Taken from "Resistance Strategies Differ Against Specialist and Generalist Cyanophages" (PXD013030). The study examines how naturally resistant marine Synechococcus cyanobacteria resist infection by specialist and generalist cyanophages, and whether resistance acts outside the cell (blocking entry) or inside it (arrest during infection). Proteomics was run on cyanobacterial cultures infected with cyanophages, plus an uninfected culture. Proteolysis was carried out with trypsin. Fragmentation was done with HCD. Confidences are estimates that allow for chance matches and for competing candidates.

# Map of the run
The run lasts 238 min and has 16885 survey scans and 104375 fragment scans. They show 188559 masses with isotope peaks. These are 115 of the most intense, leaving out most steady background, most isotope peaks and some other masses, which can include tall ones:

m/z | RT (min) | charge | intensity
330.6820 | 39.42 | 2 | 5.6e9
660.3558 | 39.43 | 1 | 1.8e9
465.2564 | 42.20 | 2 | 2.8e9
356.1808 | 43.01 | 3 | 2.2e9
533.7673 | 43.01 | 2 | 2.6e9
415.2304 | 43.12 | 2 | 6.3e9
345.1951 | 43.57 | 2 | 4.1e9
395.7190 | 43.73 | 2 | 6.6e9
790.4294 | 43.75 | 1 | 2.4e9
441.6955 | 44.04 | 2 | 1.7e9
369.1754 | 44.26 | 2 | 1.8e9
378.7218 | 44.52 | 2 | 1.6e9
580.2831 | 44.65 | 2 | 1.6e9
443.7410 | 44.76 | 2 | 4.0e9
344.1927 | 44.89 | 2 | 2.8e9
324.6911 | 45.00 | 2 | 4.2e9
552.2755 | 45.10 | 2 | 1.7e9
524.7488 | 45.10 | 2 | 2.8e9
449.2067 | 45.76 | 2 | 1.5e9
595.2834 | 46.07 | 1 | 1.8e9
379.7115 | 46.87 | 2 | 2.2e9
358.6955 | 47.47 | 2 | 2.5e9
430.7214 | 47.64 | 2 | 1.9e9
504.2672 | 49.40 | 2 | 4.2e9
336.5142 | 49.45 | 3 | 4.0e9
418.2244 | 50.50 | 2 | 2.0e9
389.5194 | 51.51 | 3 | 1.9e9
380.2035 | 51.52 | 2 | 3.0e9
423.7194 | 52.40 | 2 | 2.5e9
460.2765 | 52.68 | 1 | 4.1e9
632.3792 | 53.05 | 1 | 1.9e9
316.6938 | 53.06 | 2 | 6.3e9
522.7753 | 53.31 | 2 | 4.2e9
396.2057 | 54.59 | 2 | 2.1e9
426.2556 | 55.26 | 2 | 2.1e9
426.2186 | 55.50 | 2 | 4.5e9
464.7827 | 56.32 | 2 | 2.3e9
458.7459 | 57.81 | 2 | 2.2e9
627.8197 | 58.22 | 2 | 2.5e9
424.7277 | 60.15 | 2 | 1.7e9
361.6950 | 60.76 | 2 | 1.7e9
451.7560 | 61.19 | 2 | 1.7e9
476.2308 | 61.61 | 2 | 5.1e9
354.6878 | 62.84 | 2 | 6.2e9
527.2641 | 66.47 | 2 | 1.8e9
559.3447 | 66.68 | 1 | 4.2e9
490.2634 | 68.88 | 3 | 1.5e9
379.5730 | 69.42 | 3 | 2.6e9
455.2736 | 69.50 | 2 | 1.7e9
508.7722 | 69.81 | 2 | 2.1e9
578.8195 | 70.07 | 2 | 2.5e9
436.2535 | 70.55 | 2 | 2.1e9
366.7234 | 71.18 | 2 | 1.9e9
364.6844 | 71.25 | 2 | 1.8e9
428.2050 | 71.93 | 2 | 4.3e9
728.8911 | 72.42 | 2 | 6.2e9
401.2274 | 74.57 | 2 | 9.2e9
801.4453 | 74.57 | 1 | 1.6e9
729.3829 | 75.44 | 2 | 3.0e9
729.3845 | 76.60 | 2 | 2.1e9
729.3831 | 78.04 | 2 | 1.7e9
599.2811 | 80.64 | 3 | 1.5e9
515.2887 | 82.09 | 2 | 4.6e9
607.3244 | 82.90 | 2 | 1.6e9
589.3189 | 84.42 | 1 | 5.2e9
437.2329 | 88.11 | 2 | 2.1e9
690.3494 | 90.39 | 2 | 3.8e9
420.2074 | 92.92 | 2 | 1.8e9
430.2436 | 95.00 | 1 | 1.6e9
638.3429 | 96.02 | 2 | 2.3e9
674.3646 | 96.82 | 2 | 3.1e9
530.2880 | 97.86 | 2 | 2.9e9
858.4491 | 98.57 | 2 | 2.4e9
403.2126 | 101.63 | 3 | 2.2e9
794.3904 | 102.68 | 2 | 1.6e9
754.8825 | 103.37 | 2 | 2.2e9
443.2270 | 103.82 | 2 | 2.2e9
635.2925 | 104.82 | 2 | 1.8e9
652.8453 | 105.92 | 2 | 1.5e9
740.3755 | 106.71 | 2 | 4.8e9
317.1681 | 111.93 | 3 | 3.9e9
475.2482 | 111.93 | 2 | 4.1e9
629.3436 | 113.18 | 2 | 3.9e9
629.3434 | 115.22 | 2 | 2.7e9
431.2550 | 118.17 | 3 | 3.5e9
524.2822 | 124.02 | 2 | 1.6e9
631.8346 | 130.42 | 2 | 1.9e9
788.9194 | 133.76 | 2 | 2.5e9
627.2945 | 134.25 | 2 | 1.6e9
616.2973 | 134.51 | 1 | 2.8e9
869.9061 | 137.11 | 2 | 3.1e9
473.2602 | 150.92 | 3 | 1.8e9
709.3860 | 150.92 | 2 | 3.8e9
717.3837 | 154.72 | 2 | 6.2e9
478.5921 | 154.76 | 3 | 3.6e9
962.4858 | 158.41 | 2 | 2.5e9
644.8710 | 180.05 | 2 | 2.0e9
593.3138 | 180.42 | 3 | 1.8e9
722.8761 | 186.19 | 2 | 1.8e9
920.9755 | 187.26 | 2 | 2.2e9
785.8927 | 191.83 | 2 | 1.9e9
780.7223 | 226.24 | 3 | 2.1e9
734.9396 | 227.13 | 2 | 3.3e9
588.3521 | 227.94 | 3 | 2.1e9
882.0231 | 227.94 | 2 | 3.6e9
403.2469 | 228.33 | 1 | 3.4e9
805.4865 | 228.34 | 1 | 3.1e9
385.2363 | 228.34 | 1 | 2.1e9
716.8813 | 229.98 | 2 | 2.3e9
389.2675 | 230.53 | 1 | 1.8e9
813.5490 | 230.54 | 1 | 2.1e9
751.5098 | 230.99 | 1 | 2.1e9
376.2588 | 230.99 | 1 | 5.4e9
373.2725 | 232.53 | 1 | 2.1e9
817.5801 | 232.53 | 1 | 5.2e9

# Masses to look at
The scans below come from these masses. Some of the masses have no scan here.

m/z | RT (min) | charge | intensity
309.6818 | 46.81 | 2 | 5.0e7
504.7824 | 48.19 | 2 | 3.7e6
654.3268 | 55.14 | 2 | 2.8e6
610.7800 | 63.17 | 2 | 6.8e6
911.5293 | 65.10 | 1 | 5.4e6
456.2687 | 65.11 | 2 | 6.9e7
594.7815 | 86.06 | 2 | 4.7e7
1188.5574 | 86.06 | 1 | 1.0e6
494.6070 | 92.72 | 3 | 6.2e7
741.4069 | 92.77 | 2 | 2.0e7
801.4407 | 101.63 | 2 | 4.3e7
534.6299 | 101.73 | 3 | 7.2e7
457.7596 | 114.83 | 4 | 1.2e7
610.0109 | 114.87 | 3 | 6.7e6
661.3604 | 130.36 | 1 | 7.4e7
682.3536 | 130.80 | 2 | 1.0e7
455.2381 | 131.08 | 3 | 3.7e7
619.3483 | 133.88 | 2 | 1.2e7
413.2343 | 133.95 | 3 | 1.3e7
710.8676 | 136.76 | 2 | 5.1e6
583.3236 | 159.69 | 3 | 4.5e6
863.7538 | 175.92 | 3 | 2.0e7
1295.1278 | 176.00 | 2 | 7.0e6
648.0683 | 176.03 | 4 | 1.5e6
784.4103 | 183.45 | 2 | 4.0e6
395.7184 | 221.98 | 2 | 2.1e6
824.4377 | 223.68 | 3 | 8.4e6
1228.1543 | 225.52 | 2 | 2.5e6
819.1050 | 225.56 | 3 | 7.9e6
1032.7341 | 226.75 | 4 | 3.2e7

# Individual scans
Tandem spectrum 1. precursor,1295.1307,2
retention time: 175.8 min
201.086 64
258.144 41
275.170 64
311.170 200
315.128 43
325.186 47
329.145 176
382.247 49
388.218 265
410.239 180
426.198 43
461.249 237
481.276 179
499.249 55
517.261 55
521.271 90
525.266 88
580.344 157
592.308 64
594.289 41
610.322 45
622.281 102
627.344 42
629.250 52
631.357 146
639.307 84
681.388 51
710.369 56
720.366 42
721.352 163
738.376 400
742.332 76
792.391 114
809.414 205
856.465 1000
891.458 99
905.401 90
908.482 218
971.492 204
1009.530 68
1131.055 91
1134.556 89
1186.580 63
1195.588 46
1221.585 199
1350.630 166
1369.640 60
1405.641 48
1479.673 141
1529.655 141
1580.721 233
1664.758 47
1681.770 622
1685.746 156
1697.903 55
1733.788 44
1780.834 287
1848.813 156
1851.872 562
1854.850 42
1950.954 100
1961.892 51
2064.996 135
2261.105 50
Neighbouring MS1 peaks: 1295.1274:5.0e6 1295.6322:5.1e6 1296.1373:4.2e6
Assignment: AEQPVNVAVTTEESYDPQGLWQK (0.99)
Annotation: 201.086: b2; 258.144: y2-NH3; 275.170: y2; 311.170: internal PVN; 325.186: internal QPV; 329.145: b3; 410.239: internal PVNV; 426.198: b4; 461.249: y3; 481.276: internal PVNVA; 525.266: b5; 580.344: internal PVNVAV; 622.281: b6-NH3; 631.357: y5; 639.307: b6; 720.366: b7-H2O; 721.352: b7-NH3; 738.376: b7; 792.391: b8-NH3; 809.414: b8; 856.465: y7; 891.458: b9-NH3; 908.482: b9; 971.492: y8; 1009.530: b10; 1131.055: y20++; 1134.556: y9; 1186.580: y21-NH3++; 1221.585: y10; 1350.630: y11; 1479.673: y12; 1580.721: y13; 1681.770: y14; 1733.788: b16; 1780.834: y15; 1851.872: y16; 1950.954: y17; 2064.996: y18; 2261.105: y20

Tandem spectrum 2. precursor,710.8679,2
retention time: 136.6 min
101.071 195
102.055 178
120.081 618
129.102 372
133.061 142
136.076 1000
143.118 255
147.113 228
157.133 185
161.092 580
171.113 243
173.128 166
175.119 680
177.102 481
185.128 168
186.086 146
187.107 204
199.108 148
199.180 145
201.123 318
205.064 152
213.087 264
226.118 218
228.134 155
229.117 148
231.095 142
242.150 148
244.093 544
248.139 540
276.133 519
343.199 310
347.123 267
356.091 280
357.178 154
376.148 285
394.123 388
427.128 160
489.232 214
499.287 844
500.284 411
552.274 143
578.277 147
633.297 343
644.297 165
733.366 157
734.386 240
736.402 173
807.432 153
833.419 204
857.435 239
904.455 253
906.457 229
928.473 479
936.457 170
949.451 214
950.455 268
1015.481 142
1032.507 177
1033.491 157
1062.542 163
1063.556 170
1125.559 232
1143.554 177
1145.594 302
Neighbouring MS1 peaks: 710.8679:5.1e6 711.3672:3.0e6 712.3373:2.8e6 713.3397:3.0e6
Assignment: (+57.02)-FALQALYGHSEK (0.35) or none of these (0.65)
Annotation: 101.071: imm Q; 102.055: imm E; 120.081: imm F; 129.102: y1-H2O; 136.076: imm Y; 147.113: y1; 177.102: a1; 248.139: a2; 276.133: b2; 833.419: y7; 904.455: y8; 1015.481: y9-NH3; 1032.507: y9; 1145.594: b10

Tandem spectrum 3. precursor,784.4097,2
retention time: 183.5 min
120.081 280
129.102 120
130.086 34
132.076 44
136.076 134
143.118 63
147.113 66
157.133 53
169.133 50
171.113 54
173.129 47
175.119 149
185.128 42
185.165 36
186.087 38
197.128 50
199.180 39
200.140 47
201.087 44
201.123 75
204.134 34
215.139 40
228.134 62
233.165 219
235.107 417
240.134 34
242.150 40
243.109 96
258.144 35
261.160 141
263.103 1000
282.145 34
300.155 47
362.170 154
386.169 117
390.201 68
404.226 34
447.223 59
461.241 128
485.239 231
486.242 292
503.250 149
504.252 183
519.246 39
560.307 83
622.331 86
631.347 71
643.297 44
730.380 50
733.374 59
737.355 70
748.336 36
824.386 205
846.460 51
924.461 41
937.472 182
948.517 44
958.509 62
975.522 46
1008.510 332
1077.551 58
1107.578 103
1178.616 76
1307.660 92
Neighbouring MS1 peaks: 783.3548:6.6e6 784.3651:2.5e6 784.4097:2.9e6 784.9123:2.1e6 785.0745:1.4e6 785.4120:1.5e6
Assignment: FIEAVALSDAFQTR (0.99)
Annotation: 120.081: imm F; 175.119: y1; 233.165: a2; 242.150: internal AVA; 261.160: b2; 282.145: internal EAV-H2O; 300.155: internal EAV; 390.201: b3; 404.226: y3; 461.241: b4; 560.307: b5; 622.331: y5; 631.347: b6; 737.355: y6; 824.386: y7; 937.472: y8; 1008.510: y9; 1107.578: y10; 1178.616: y11; 1307.660: y12

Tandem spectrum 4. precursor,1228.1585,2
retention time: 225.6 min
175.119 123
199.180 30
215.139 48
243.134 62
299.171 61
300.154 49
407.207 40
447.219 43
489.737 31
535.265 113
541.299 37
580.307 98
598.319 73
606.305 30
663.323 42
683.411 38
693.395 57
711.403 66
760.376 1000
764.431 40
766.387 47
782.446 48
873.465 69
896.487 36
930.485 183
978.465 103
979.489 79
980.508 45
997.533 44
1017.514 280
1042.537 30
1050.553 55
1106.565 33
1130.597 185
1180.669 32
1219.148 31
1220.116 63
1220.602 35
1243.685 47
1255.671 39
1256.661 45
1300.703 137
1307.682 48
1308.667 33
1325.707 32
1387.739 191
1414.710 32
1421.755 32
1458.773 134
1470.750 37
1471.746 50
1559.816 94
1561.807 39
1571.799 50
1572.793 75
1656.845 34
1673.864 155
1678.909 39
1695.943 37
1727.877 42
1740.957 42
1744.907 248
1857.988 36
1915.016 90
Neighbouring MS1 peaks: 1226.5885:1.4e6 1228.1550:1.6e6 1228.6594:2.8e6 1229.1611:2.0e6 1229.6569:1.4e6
Assignment: ELIGQGIANTASGLLSGLPGAGATMR (0.90)
Annotation: 175.119: y1; 215.139: a2; 243.134: b2; 299.171: internal IGQ; 407.207: y3; 535.265: y5; 541.299: b5; 580.307: b6-H2O; 598.319: b6; 606.305: y6; 663.323: y7; 683.411: a7; 693.395: b7-H2O; 711.403: b7; 760.376: y8; 764.431: b8-H2O; 782.446: b8; 873.465: y9; 896.487: b9; 930.485: y10; 980.508: b10-NH3; 997.533: b10; 1017.514: y11; 1050.553: y23++; 1130.597: y12; 1219.148: prec-H2O++; 1243.685: y13; 1300.703: y14; 1307.682: b14-H2O; 1308.667: b14-NH3; 1325.707: b14; 1387.739: y15; 1421.755: b15-NH3; 1458.773: y16; 1559.816: y17; 1656.845: y18-NH3; 1673.864: y18; 1678.909: b18-NH3; 1695.943: b18; 1727.877: y19-NH3; 1744.907: y19; 1857.988: y20; 1915.016: y21

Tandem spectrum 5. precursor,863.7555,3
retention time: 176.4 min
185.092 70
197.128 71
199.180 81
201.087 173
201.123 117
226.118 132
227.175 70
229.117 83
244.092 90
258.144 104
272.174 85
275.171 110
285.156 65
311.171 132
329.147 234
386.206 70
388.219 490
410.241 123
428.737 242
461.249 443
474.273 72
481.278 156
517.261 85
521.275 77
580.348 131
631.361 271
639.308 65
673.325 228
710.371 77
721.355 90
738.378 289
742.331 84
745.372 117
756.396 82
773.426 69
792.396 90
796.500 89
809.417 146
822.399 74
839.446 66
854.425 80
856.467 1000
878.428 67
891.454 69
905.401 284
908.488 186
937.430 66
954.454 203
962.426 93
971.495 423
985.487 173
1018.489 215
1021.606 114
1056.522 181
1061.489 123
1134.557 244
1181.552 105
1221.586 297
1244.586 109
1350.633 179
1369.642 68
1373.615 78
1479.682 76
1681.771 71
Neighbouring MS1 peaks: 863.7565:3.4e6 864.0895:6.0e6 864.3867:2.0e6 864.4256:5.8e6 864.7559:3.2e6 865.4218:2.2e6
The same neutral mass as scan 1, at another charge. The peaks in common include scan 1's y5, y7, y8, y9, y10, y11, y12 and y14.
Assignment: AEQPVNVAVTTEESYDPQGLWQK (0.99)
Annotation: 197.128: internal PV; 201.087: b2; 201.123: internal VT; 226.118: internal QP; 258.144: y2-NH3; 275.171: y2; 285.156: internal NVA; 311.171: internal PVN; 329.147: b3; 410.241: internal PVNV; 428.737: y7++; 461.249: y3; 481.278: internal PVNVA; 580.348: internal PVNVAV; 631.361: y5; 639.308: b6; 721.355: b7-NH3; 738.378: b7; 792.396: b8-NH3; 809.417: b8; 839.446: y7-NH3; 856.467: y7; 891.454: b9-NH3; 908.488: b9; 971.495: y8; 1134.557: y9; 1221.586: y10; 1350.633: y11; 1479.682: y12; 1681.771: y14

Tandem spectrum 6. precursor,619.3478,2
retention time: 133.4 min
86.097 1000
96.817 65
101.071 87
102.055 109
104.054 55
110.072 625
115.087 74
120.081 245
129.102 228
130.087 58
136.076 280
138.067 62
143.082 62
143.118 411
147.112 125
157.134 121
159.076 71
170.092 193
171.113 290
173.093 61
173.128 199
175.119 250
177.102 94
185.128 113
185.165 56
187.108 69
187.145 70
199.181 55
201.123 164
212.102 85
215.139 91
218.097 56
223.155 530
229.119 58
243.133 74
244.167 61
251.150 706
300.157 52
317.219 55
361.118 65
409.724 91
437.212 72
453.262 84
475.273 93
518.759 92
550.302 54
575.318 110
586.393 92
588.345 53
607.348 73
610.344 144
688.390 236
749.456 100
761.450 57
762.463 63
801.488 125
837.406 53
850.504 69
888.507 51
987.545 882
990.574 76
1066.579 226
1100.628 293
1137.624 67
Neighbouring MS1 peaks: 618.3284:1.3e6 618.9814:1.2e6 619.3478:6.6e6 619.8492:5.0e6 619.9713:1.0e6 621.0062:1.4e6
Assignment: HLGELLALSER (0.99)
Annotation: 86.097: imm L/I; 102.055: imm E; 110.072: imm H; 143.118: internal LG-CO; 157.134: internal LA-CO; 171.113: internal LG; 173.128: internal LS-CO; 175.119: y1; 185.128: internal LA; 201.123: internal LS; 215.139: internal EL-CO; 223.155: a2; 243.133: internal EL; 251.150: b2; 300.157: internal LGE; 437.212: b4; 550.302: b5; 575.318: y5; 610.344: prec-H2O++; 688.390: y6; 801.488: y7; 987.545: y9; 1100.628: y10

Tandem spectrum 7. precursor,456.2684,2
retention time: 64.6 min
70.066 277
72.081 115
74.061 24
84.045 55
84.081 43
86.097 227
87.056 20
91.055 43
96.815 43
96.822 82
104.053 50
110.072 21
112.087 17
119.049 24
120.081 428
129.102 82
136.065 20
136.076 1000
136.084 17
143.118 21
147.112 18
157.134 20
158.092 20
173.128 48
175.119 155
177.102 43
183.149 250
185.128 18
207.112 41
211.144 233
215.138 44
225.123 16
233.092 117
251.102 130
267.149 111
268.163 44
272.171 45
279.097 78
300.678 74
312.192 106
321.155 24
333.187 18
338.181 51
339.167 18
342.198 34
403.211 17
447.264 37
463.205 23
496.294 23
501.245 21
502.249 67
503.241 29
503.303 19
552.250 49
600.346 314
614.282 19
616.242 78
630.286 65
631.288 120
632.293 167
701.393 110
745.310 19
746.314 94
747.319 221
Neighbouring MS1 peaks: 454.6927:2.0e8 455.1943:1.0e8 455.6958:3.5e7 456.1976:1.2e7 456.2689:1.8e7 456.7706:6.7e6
Assignment: PLTPAVSAR (0.95)
Annotation: 70.066: imm P; 72.081: imm V; 74.061: imm T; 86.097: imm L/I; 112.087: imm R-NH3; 158.092: y1-NH3; 175.119: y1; 183.149: a2; 211.144: b2; 268.163: internal PAV; 300.678: y6++; 312.192: b3; 333.187: y3; 342.198: y7-H2O++; 447.264: prec-H2O++; 600.346: y6; 701.393: y7

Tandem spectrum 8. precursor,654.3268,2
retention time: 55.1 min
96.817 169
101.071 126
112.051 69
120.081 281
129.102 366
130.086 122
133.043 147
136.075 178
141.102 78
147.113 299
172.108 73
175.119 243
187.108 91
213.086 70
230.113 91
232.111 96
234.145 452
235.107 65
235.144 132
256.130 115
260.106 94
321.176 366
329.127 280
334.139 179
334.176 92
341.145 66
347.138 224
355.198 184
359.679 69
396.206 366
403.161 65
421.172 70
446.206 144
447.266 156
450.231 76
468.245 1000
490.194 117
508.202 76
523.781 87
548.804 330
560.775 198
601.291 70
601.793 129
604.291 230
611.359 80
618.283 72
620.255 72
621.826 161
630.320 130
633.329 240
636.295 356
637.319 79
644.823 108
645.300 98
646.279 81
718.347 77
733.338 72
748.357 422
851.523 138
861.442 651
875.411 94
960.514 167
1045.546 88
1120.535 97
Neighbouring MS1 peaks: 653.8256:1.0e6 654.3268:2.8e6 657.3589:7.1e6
Assignment: VSC(+57.02)VIDADSGRK isolated at M+1 (0.99)
Annotation: 129.102: y1-H2O; 130.086: y1-NH3; 133.043: imm C(cam); 147.113: y1; 187.108: b2; 329.127: b3-H2O; 347.138: b3; 446.206: b4; 447.266: y4; 560.775: y10++; 604.291: y11++; 633.329: y6; 644.823: prec-H2O++; 748.357: y7; 861.442: y8; 960.514: y9; 1120.535: y10

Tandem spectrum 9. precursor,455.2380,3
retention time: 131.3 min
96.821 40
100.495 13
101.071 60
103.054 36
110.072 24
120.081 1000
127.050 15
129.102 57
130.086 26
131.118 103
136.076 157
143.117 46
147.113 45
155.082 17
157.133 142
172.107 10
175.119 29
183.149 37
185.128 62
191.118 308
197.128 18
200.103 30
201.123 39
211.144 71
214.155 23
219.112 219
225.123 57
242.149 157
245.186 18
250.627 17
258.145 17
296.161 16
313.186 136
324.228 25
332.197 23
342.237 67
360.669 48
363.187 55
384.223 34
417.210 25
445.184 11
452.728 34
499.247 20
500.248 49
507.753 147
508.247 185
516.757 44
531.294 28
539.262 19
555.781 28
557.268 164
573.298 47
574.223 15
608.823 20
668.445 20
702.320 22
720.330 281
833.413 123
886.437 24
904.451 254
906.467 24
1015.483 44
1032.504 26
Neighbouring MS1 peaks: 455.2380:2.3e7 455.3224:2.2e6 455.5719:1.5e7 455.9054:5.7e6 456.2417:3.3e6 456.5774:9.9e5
Assignment: FALQALYGHSEK (0.99)
Annotation: 101.071: imm Q; 110.072: imm H; 120.081: imm F; 129.102: y1-H2O; 130.086: y1-NH3; 136.076: imm Y; 147.113: y1; 157.133: internal AL-CO; 172.107: internal QA-CO; 185.128: internal AL; 191.118: a2; 200.103: internal QA; 214.155: internal LQ-CO; 219.112: b2; 242.149: internal LQ; 250.627: y4++; 258.145: y2-H2O; 313.186: internal ALQ; 332.197: b3; 360.669: y6++; 363.187: y3; 384.223: internal ALQA; 417.210: y7++; 445.184: internal YGHS; 452.728: y8++; 500.248: y4; 507.753: y9-H2O++; 508.247: y9-NH3++; 516.757: y9++; 531.294: b5; 539.262: y5-H2O; 557.268: y5; 573.298: y10++; 608.823: y11++; 702.320: y6-H2O; 720.330: y6; 833.413: y7; 886.437: y8-H2O; 904.451: y8; 1015.483: y9-NH3; 1032.504: y9

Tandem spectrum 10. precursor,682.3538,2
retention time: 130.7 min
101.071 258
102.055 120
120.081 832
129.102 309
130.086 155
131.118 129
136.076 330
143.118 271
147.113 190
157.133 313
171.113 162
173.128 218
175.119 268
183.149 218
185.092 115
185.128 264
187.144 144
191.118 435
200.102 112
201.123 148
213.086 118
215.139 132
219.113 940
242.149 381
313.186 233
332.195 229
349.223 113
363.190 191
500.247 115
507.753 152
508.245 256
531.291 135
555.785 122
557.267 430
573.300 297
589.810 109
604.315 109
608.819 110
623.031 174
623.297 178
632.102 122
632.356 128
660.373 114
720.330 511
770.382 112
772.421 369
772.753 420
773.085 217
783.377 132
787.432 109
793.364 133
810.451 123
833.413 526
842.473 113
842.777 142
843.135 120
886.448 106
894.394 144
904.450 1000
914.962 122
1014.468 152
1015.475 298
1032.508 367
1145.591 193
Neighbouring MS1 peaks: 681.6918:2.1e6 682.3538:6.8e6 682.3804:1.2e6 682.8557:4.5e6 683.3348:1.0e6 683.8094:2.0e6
Same neutral mass as scan 9, at another charge. Shared peaks include scan 9's y4, y5, y6, y7, y8, y9, y10++ and y11++.
Assignment: FALQALYGHSEK (0.99)
Annotation: 101.071: imm Q; 102.055: imm E; 120.081: imm F; 129.102: y1-H2O; 130.086: y1-NH3; 136.076: imm Y; 147.113: y1; 157.133: internal AL-CO; 185.128: internal AL; 191.118: a2; 200.102: internal QA; 219.113: b2; 242.149: internal LQ; 313.186: internal ALQ; 332.195: b3; 363.190: y3; 500.247: y4; 507.753: y9-H2O++; 508.245: y9-NH3++; 531.291: b5; 557.267: y5; 573.300: y10++; 608.819: y11++; 720.330: y6; 833.413: y7; 886.448: y8-H2O; 904.450: y8; 1015.475: y9-NH3; 1032.508: y9; 1145.591: y10

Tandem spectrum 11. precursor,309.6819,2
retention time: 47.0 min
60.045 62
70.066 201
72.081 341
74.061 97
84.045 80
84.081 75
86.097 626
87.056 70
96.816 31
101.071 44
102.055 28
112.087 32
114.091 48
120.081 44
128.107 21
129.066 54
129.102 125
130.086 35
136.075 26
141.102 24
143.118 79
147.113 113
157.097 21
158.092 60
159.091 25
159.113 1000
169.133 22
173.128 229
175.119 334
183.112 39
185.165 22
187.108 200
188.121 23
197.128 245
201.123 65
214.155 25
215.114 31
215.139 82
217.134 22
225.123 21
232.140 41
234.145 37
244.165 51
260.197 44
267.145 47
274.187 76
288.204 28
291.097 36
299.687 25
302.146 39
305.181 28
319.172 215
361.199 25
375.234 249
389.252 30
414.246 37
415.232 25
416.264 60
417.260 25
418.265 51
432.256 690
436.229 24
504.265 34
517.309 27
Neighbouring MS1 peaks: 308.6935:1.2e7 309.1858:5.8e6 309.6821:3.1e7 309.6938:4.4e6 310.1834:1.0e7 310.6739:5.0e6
Assignment: not identified

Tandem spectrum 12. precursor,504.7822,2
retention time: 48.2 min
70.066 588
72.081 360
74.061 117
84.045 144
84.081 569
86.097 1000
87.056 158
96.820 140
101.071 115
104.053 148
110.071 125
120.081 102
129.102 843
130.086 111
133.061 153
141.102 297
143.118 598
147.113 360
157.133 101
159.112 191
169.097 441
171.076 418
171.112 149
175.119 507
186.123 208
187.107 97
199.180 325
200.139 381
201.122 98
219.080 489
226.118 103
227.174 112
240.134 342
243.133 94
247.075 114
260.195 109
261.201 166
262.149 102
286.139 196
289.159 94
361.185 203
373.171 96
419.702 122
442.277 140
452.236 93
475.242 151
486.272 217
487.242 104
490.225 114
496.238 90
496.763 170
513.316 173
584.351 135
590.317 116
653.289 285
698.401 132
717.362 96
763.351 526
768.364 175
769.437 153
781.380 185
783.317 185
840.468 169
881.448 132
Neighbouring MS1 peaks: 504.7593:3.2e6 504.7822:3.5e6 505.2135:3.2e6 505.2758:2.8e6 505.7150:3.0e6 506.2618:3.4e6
Assignment: PAAANAAPVAR (0.99)
Annotation: 70.066: imm P; 72.081: imm V; 87.056: imm N; 141.102: a2; 169.097: b2; 175.119: y1; 240.134: b3; 442.277: y4; 513.316: y5; 584.351: y6; 698.401: y7; 769.437: y8; 840.468: y9

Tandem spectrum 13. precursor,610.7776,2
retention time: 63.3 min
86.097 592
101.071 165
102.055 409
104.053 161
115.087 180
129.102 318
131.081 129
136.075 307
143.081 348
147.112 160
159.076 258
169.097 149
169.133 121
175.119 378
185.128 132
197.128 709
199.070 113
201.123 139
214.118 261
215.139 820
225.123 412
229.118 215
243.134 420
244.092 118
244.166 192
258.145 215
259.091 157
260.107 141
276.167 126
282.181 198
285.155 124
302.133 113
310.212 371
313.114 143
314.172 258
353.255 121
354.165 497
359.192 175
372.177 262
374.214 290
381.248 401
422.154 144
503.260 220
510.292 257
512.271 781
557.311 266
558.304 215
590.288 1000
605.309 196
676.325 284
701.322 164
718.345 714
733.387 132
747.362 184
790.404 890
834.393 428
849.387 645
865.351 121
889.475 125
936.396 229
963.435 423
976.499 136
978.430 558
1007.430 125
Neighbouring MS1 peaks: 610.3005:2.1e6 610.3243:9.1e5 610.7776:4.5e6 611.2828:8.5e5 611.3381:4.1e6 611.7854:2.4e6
Assignment: AAAAADDM(+31.99)DLPK (0.35) or none of these (0.65)
Annotation: 86.097: imm L/I; 104.053: imm M; 115.087: a2; 129.102: y1-H2O; 143.081: b2; 147.112: y1; 214.118: b3; 244.166: y2; 285.155: b4; 865.351: y7; 936.396: y8; 1007.430: y9

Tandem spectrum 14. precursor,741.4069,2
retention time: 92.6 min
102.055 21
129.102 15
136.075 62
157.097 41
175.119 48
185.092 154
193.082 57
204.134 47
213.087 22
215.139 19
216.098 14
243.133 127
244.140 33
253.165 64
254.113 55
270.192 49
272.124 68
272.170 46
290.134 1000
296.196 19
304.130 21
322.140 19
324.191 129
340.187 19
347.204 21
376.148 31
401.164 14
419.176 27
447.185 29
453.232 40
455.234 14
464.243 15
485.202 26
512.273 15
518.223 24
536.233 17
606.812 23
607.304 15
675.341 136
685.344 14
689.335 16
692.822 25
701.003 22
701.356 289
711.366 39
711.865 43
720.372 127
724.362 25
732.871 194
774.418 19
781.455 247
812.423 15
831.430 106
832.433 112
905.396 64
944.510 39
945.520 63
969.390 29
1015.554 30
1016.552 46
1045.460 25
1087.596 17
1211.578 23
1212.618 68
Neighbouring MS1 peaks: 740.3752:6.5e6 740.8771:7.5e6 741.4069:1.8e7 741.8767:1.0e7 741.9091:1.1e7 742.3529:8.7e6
Assignment: LRPSVLDPAGEATR (0.90)
Annotation: 102.055: imm E; 175.119: y1; 253.165: b2-NH3; 270.192: b2; 347.204: y3; 606.812: y12++; 701.356: y7; 781.455: b7; 1212.618: y12
Likely interfering peptide: ETYAALGVPTGSASR, charge 2, m/z 740.37; its peaks: 536.233: b5; 675.341: y7; 831.430: y9; 944.510: y10; 1015.554: y11

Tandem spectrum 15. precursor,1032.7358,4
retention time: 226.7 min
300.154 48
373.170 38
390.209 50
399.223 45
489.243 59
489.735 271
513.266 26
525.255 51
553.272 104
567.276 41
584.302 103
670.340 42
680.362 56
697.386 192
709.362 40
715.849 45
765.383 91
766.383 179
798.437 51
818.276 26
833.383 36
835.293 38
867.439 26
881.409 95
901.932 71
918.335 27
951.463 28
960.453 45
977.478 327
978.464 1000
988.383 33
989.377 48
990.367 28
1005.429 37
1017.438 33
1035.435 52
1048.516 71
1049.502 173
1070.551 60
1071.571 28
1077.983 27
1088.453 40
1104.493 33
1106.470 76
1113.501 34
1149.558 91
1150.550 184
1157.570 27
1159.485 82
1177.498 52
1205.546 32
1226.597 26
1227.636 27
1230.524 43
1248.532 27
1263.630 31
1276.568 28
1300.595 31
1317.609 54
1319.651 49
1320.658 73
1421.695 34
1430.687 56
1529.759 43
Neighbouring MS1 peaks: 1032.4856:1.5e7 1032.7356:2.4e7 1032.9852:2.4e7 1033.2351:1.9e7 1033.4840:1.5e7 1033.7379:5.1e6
Assignment: LDAVNAITSNASC(+57.02)IVSDAVAGIC(+57.02)C(+57.02)ENTGLTAPN(+0.98)GGVYTNR isolated at M+1 (0.90)
Annotation: 300.154: b3; 373.170: internal VSDA; 390.209: y3; 399.223: b4; 489.735: y9++; 513.266: b5; 525.255: y10++; 553.272: y4; 567.276: b6-NH3; 584.302: b6; 680.362: b7-NH3; 697.386: b7; 709.362: y6; 766.383: y7; 798.437: b8; 881.409: y8; 960.453: y9-H2O; 978.464: y9; 1049.502: y10; 1070.551: b11; 1077.983: y20++; 1104.493: y21-H2O++; 1113.501: y21++; 1150.550: y11; 1157.570: b12; 1263.630: y12; 1300.595: b13-NH3; 1317.609: b13; 1320.658: y13; 1421.695: y14; 1430.687: b14; 1529.759: b15

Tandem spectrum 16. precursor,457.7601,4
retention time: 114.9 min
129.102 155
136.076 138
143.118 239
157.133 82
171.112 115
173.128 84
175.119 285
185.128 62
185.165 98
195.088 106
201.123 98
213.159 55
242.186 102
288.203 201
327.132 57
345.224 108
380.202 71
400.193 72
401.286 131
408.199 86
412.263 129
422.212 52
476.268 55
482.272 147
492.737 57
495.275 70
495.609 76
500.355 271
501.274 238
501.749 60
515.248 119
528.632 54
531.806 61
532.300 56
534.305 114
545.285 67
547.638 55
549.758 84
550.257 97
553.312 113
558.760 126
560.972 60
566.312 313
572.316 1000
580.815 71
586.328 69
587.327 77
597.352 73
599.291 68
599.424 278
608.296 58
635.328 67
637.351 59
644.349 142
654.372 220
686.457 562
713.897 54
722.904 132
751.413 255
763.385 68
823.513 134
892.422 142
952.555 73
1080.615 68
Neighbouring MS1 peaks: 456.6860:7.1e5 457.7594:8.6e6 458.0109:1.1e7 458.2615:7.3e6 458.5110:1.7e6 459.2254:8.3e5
Assignment: IGGVGHNLQEHSVVLIR (0.99)
Annotation: 143.118: a2; 171.112: b2; 175.119: y1; 185.165: internal VL-CO; 195.088: internal GH; 213.159: internal VL; 288.203: y2; 401.286: y3; 408.199: internal VGHN; 412.263: y7++; 422.212: internal GHNL; 482.272: y12+++; 500.355: y4; 501.274: y13+++; 531.806: y9-H2O++; 532.300: y9-NH3++; 534.305: y14+++; 553.312: y15+++; 572.316: y16+++; 597.352: y10++; 599.424: y5; 635.328: b7; 654.372: y11++; 686.457: y6; 713.897: y12-H2O++; 722.904: y12++; 751.413: y13++; 823.513: y7; 952.555: y8; 1080.615: y9

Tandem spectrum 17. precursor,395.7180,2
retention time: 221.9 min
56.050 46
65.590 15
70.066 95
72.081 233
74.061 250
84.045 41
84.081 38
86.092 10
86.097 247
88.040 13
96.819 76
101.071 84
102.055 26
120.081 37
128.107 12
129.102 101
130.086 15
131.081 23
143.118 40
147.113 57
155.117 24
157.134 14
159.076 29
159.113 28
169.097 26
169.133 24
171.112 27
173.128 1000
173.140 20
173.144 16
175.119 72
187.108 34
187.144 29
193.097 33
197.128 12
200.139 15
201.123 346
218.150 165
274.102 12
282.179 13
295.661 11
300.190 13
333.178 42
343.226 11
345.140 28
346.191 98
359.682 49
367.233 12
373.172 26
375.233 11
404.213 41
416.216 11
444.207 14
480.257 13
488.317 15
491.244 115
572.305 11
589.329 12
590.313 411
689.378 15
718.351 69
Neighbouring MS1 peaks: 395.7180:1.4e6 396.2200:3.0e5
Assignment: TVVSADAK (0.99)
Annotation: 72.081: imm V; 74.061: a1; 84.081: imm K-NH3; 88.040: imm D; 129.102: y1-H2O; 130.086: y1-NH3; 131.081: internal SA-CO; 147.113: y1; 159.076: internal SA; 159.113: internal VS-CO; 169.097: internal VS-H2O; 173.128: a2; 187.108: internal VS; 200.139: y2-H2O; 201.123: b2; 218.150: y2; 274.102: internal SAD; 282.179: b3-H2O; 295.661: y6++; 300.190: b3; 333.178: y3; 345.140: internal SADA; 373.172: internal VSAD; 404.213: y4; 491.244: y5; 572.305: y6-H2O; 590.313: y6; 689.378: y7

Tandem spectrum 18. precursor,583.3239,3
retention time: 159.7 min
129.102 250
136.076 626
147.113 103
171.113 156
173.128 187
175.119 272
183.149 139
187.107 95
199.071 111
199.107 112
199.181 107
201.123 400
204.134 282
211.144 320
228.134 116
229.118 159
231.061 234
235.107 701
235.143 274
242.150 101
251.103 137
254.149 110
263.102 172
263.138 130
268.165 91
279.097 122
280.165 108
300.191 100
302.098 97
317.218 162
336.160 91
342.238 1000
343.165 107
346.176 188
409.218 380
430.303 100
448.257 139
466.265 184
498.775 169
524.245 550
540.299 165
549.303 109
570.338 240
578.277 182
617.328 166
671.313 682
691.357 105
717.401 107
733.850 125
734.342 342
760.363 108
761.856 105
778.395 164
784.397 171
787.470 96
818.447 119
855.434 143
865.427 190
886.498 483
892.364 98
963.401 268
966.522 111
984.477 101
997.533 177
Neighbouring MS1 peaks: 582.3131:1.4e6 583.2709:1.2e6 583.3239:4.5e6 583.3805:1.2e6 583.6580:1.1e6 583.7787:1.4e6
Assignment: LSYVATVQGN(+0.98)GNLLIGK (0.65) or LSYVATVQGNGN(+0.98)LLIGK (0.10) or none of these (0.25)
Annotation for the leading candidate: 129.102: y1-H2O; 136.076: imm Y; 147.113: y1; 173.128: a2; 187.107: y2-NH3; 201.123: b2; 204.134: y2; 300.191: y3-NH3; 317.218: y3; 346.176: b3-H2O; 430.303: y4; 617.328: b6-H2O; 886.498: y9; 997.533: y10-NH3

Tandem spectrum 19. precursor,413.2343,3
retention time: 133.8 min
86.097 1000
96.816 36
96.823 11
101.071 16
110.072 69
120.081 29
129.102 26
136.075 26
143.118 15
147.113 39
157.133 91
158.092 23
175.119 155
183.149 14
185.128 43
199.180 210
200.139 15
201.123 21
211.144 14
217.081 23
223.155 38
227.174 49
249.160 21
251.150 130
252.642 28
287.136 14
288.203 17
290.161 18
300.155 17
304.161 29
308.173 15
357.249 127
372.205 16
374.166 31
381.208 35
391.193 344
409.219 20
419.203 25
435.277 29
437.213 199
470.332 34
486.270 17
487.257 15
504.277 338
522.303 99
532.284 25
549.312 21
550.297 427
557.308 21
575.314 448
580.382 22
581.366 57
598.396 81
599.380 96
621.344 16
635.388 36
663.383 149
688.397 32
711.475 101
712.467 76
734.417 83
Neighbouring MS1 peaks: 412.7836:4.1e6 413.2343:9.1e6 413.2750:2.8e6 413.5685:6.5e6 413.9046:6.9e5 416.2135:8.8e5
The same neutral mass as scan 6, in a different charge state and at about the same time. The peaks in common include scan 6's b2, b4, b5, y1, y5 and y6.
Assignment: HLGELLALSER (0.99)
Annotation: 86.097: imm L/I; 110.072: imm H; 157.133: internal LA-CO; 158.092: y1-NH3; 175.119: y1; 185.128: internal LA; 199.180: internal LL-CO; 201.123: internal LS; 217.081: internal SE; 223.155: a2; 227.174: internal LL; 251.150: b2; 252.642: y4++; 287.136: y2-NH3; 290.161: b3-H2O; 300.155: internal LGE; 304.161: y2; 308.173: b3; 374.166: y3-NH3; 391.193: y3; 409.219: a4; 419.203: b4-H2O; 437.213: b4; 486.270: y4-H2O; 504.277: y4; 522.303: a5; 550.297: b5; 557.308: y5-H2O; 575.314: y5; 635.388: a6; 663.383: b6; 688.397: y6; 734.417: b7

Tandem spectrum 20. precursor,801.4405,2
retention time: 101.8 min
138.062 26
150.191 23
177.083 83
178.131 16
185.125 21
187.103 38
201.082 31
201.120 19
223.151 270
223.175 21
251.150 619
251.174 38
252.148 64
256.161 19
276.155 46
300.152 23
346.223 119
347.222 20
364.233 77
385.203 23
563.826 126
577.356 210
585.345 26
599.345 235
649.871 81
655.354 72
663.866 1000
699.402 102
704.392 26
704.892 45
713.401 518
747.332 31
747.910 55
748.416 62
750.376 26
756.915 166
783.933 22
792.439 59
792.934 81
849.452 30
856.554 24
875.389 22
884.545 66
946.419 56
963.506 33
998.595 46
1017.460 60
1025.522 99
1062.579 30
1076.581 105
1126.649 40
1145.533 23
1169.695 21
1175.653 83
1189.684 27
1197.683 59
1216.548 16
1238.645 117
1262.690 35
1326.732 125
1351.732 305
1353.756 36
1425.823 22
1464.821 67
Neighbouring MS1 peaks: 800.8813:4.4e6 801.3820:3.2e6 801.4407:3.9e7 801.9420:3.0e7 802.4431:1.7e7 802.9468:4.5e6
Assignment: HLLGRPPINQAEVSA (0.99)
Annotation: 251.150: b2; 276.155: y3; 346.223: b3-H2O; 364.233: b3; 563.826: b10++; 577.356: b5; 599.345: b11++; 655.354: b12-NH3++; 663.866: b12++; 704.392: b13-H2O++; 704.892: b13-NH3++; 713.401: b13++; 747.910: b14-H2O++; 748.416: b14-H2O++ isotope; 756.915: b14++; 792.439: prec-H2O++; 792.934: prec-NH3++; 856.554: a8; 884.545: b8; 998.595: b9; 1025.522: y10; 1126.649: b10; 1169.695: a11; 1197.683: b11; 1238.645: y12; 1326.732: b12; 1351.732: y13; 1464.821: y14

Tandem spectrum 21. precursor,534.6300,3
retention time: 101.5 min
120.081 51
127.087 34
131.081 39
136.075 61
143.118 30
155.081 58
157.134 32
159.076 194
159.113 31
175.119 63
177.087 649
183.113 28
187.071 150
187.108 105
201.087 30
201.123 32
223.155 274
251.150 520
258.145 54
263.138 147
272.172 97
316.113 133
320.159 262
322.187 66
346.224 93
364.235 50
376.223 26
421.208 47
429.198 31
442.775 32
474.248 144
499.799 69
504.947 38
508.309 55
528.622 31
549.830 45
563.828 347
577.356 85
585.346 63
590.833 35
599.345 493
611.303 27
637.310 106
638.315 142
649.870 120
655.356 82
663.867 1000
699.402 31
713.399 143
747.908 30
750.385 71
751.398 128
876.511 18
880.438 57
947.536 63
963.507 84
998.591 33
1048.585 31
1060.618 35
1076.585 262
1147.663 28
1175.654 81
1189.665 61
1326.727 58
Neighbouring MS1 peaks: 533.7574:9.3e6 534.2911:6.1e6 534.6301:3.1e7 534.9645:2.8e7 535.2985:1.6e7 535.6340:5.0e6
Same neutral mass as scan 20, in a different charge state and at about the same time. Recurring here: scan 20's b3, b5, b9, b10++, b11++, b12, b12++ and b13++.
Assignment: HLLGRPPINQAEVSA (0.99)
Annotation: 159.076: y2-H2O; 159.113: internal VS-CO; 177.087: y2; 187.108: internal VS; 201.087: internal AE; 223.155: a2; 251.150: b2; 258.145: y3-H2O; 346.224: b3-H2O; 364.235: b3; 442.775: b8++; 499.799: b9++; 528.622: prec-H2O+++; 563.828: b10++; 577.356: b5; 590.833: b11-NH3++; 599.345: b11++; 655.356: b12-NH3++; 663.867: b12++; 713.399: b13++; 747.908: b14-H2O++; 998.591: b9; 1326.727: b12

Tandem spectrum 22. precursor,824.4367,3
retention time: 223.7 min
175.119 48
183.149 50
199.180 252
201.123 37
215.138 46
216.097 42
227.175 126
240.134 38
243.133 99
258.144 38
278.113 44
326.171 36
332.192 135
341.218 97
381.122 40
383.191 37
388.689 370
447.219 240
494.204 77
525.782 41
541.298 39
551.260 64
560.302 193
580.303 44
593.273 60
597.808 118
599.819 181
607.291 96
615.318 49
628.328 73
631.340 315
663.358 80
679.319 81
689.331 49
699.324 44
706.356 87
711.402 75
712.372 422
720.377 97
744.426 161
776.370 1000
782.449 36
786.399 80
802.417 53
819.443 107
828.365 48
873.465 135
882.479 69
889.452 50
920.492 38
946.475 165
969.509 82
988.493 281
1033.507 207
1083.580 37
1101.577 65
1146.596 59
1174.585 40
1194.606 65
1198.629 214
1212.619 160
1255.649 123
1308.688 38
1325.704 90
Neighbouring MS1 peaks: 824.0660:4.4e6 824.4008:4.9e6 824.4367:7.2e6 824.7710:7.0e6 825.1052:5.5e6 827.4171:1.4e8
Against scan 4, this peptide measures about 15.99 Da heavier. The peaks in common include that scan's b2, b5, b7, b14 and y1. Moved by the same mass: that scan's y5 to 551.260, y7 to 679.319, y8 to 776.370, y9 to 889.452, y10 to 946.475.
Assignment: ELIGQGIANTASGLLSGLPGAGATM(+15.99)R (0.99)
Annotation: 175.119: y1; 215.138: a2; 216.097: internal ASG; 240.134: internal SGL-H2O; 243.133: b2; 258.144: internal SGL; 388.689: y8++; 541.298: b5; 551.260: y5; 580.303: b6-H2O; 615.318: y7-CH4SO; 679.319: y7; 711.402: b7; 712.372: y8-CH4SO; 776.370: y8; 882.479: y10-CH4SO; 889.452: y9; 946.475: y10; 969.509: y11-CH4SO; 1033.507: y11; 1146.596: y12; 1194.606: b13-H2O; 1212.619: b13; 1308.688: b14-NH3; 1325.704: b14

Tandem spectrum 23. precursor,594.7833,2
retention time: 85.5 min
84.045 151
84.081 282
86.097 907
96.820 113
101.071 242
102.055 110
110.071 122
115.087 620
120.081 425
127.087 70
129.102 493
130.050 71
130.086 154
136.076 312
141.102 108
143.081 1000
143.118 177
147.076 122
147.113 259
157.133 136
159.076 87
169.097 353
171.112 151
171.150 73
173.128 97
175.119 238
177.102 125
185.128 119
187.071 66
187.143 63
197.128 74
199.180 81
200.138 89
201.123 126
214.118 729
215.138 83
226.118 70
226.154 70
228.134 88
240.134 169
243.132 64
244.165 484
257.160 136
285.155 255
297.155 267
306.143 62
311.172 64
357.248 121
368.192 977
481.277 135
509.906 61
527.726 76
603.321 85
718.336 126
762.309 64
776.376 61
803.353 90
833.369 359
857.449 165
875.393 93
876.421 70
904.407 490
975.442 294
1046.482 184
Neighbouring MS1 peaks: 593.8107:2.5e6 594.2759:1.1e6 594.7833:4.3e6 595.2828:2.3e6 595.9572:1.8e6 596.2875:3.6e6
Assignment: AAAAADDMDLPK (0.99)
Annotation: 84.081: imm K-NH3; 86.097: imm L/I; 115.087: a2; 129.102: y1-H2O; 130.086: y1-NH3; 143.081: b2; 147.113: y1; 159.076: internal AD-CO; 187.071: internal AD; 214.118: b3; 226.154: y2-H2O; 244.165: y2; 257.160: a4; 285.155: b4; 357.248: y3; 603.321: y5; 718.336: y6; 833.369: y7; 904.407: y8; 975.442: y9; 1046.482: y10

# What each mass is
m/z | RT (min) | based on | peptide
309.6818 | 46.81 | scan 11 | unknown
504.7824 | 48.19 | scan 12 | PAAANAAPVAR
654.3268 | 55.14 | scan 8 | VSC(+57.02)VIDADSGRK isolated at M+1
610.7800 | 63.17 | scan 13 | AAAAADDM(+31.99)DLPK (only a guess)
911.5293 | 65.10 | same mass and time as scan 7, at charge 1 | PLTPAVSAR
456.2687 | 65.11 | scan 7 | PLTPAVSAR
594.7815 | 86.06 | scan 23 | AAAAADDMDLPK
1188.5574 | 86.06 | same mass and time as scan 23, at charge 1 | AAAAADDMDLPK
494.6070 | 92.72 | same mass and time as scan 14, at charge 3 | LRPSVLDPAGEATR
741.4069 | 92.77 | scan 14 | LRPSVLDPAGEATR
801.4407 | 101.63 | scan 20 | HLLGRPPINQAEVSA
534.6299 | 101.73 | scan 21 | HLLGRPPINQAEVSA
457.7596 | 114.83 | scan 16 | IGGVGHNLQEHSVVLIR
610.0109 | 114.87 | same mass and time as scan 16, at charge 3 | IGGVGHNLQEHSVVLIR
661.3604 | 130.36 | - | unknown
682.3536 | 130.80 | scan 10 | FALQALYGHSEK
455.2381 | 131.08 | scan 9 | FALQALYGHSEK
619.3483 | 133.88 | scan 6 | HLGELLALSER
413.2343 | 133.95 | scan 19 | HLGELLALSER
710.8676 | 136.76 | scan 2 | (+57.02)-FALQALYGHSEK (only a guess)
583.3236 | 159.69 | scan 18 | LSYVATVQGN(+0.98)GNLLIGK (uncertain)
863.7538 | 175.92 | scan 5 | AEQPVNVAVTTEESYDPQGLWQK
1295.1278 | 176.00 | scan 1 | AEQPVNVAVTTEESYDPQGLWQK
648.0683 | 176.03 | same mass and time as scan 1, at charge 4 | AEQPVNVAVTTEESYDPQGLWQK
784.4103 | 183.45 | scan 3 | FIEAVALSDAFQTR
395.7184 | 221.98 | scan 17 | TVVSADAK
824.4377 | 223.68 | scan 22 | ELIGQGIANTASGLLSGLPGAGATM(+15.99)R
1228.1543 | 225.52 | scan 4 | ELIGQGIANTASGLLSGLPGAGATMR
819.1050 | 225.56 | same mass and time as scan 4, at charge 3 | ELIGQGIANTASGLLSGLPGAGATMR
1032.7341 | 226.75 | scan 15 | LDAVNAITSNASC(+57.02)IVSDAVAGIC(+57.02)C(+57.02)ENTGLTAPN(+0.98)GGVYTNR isolated at M+1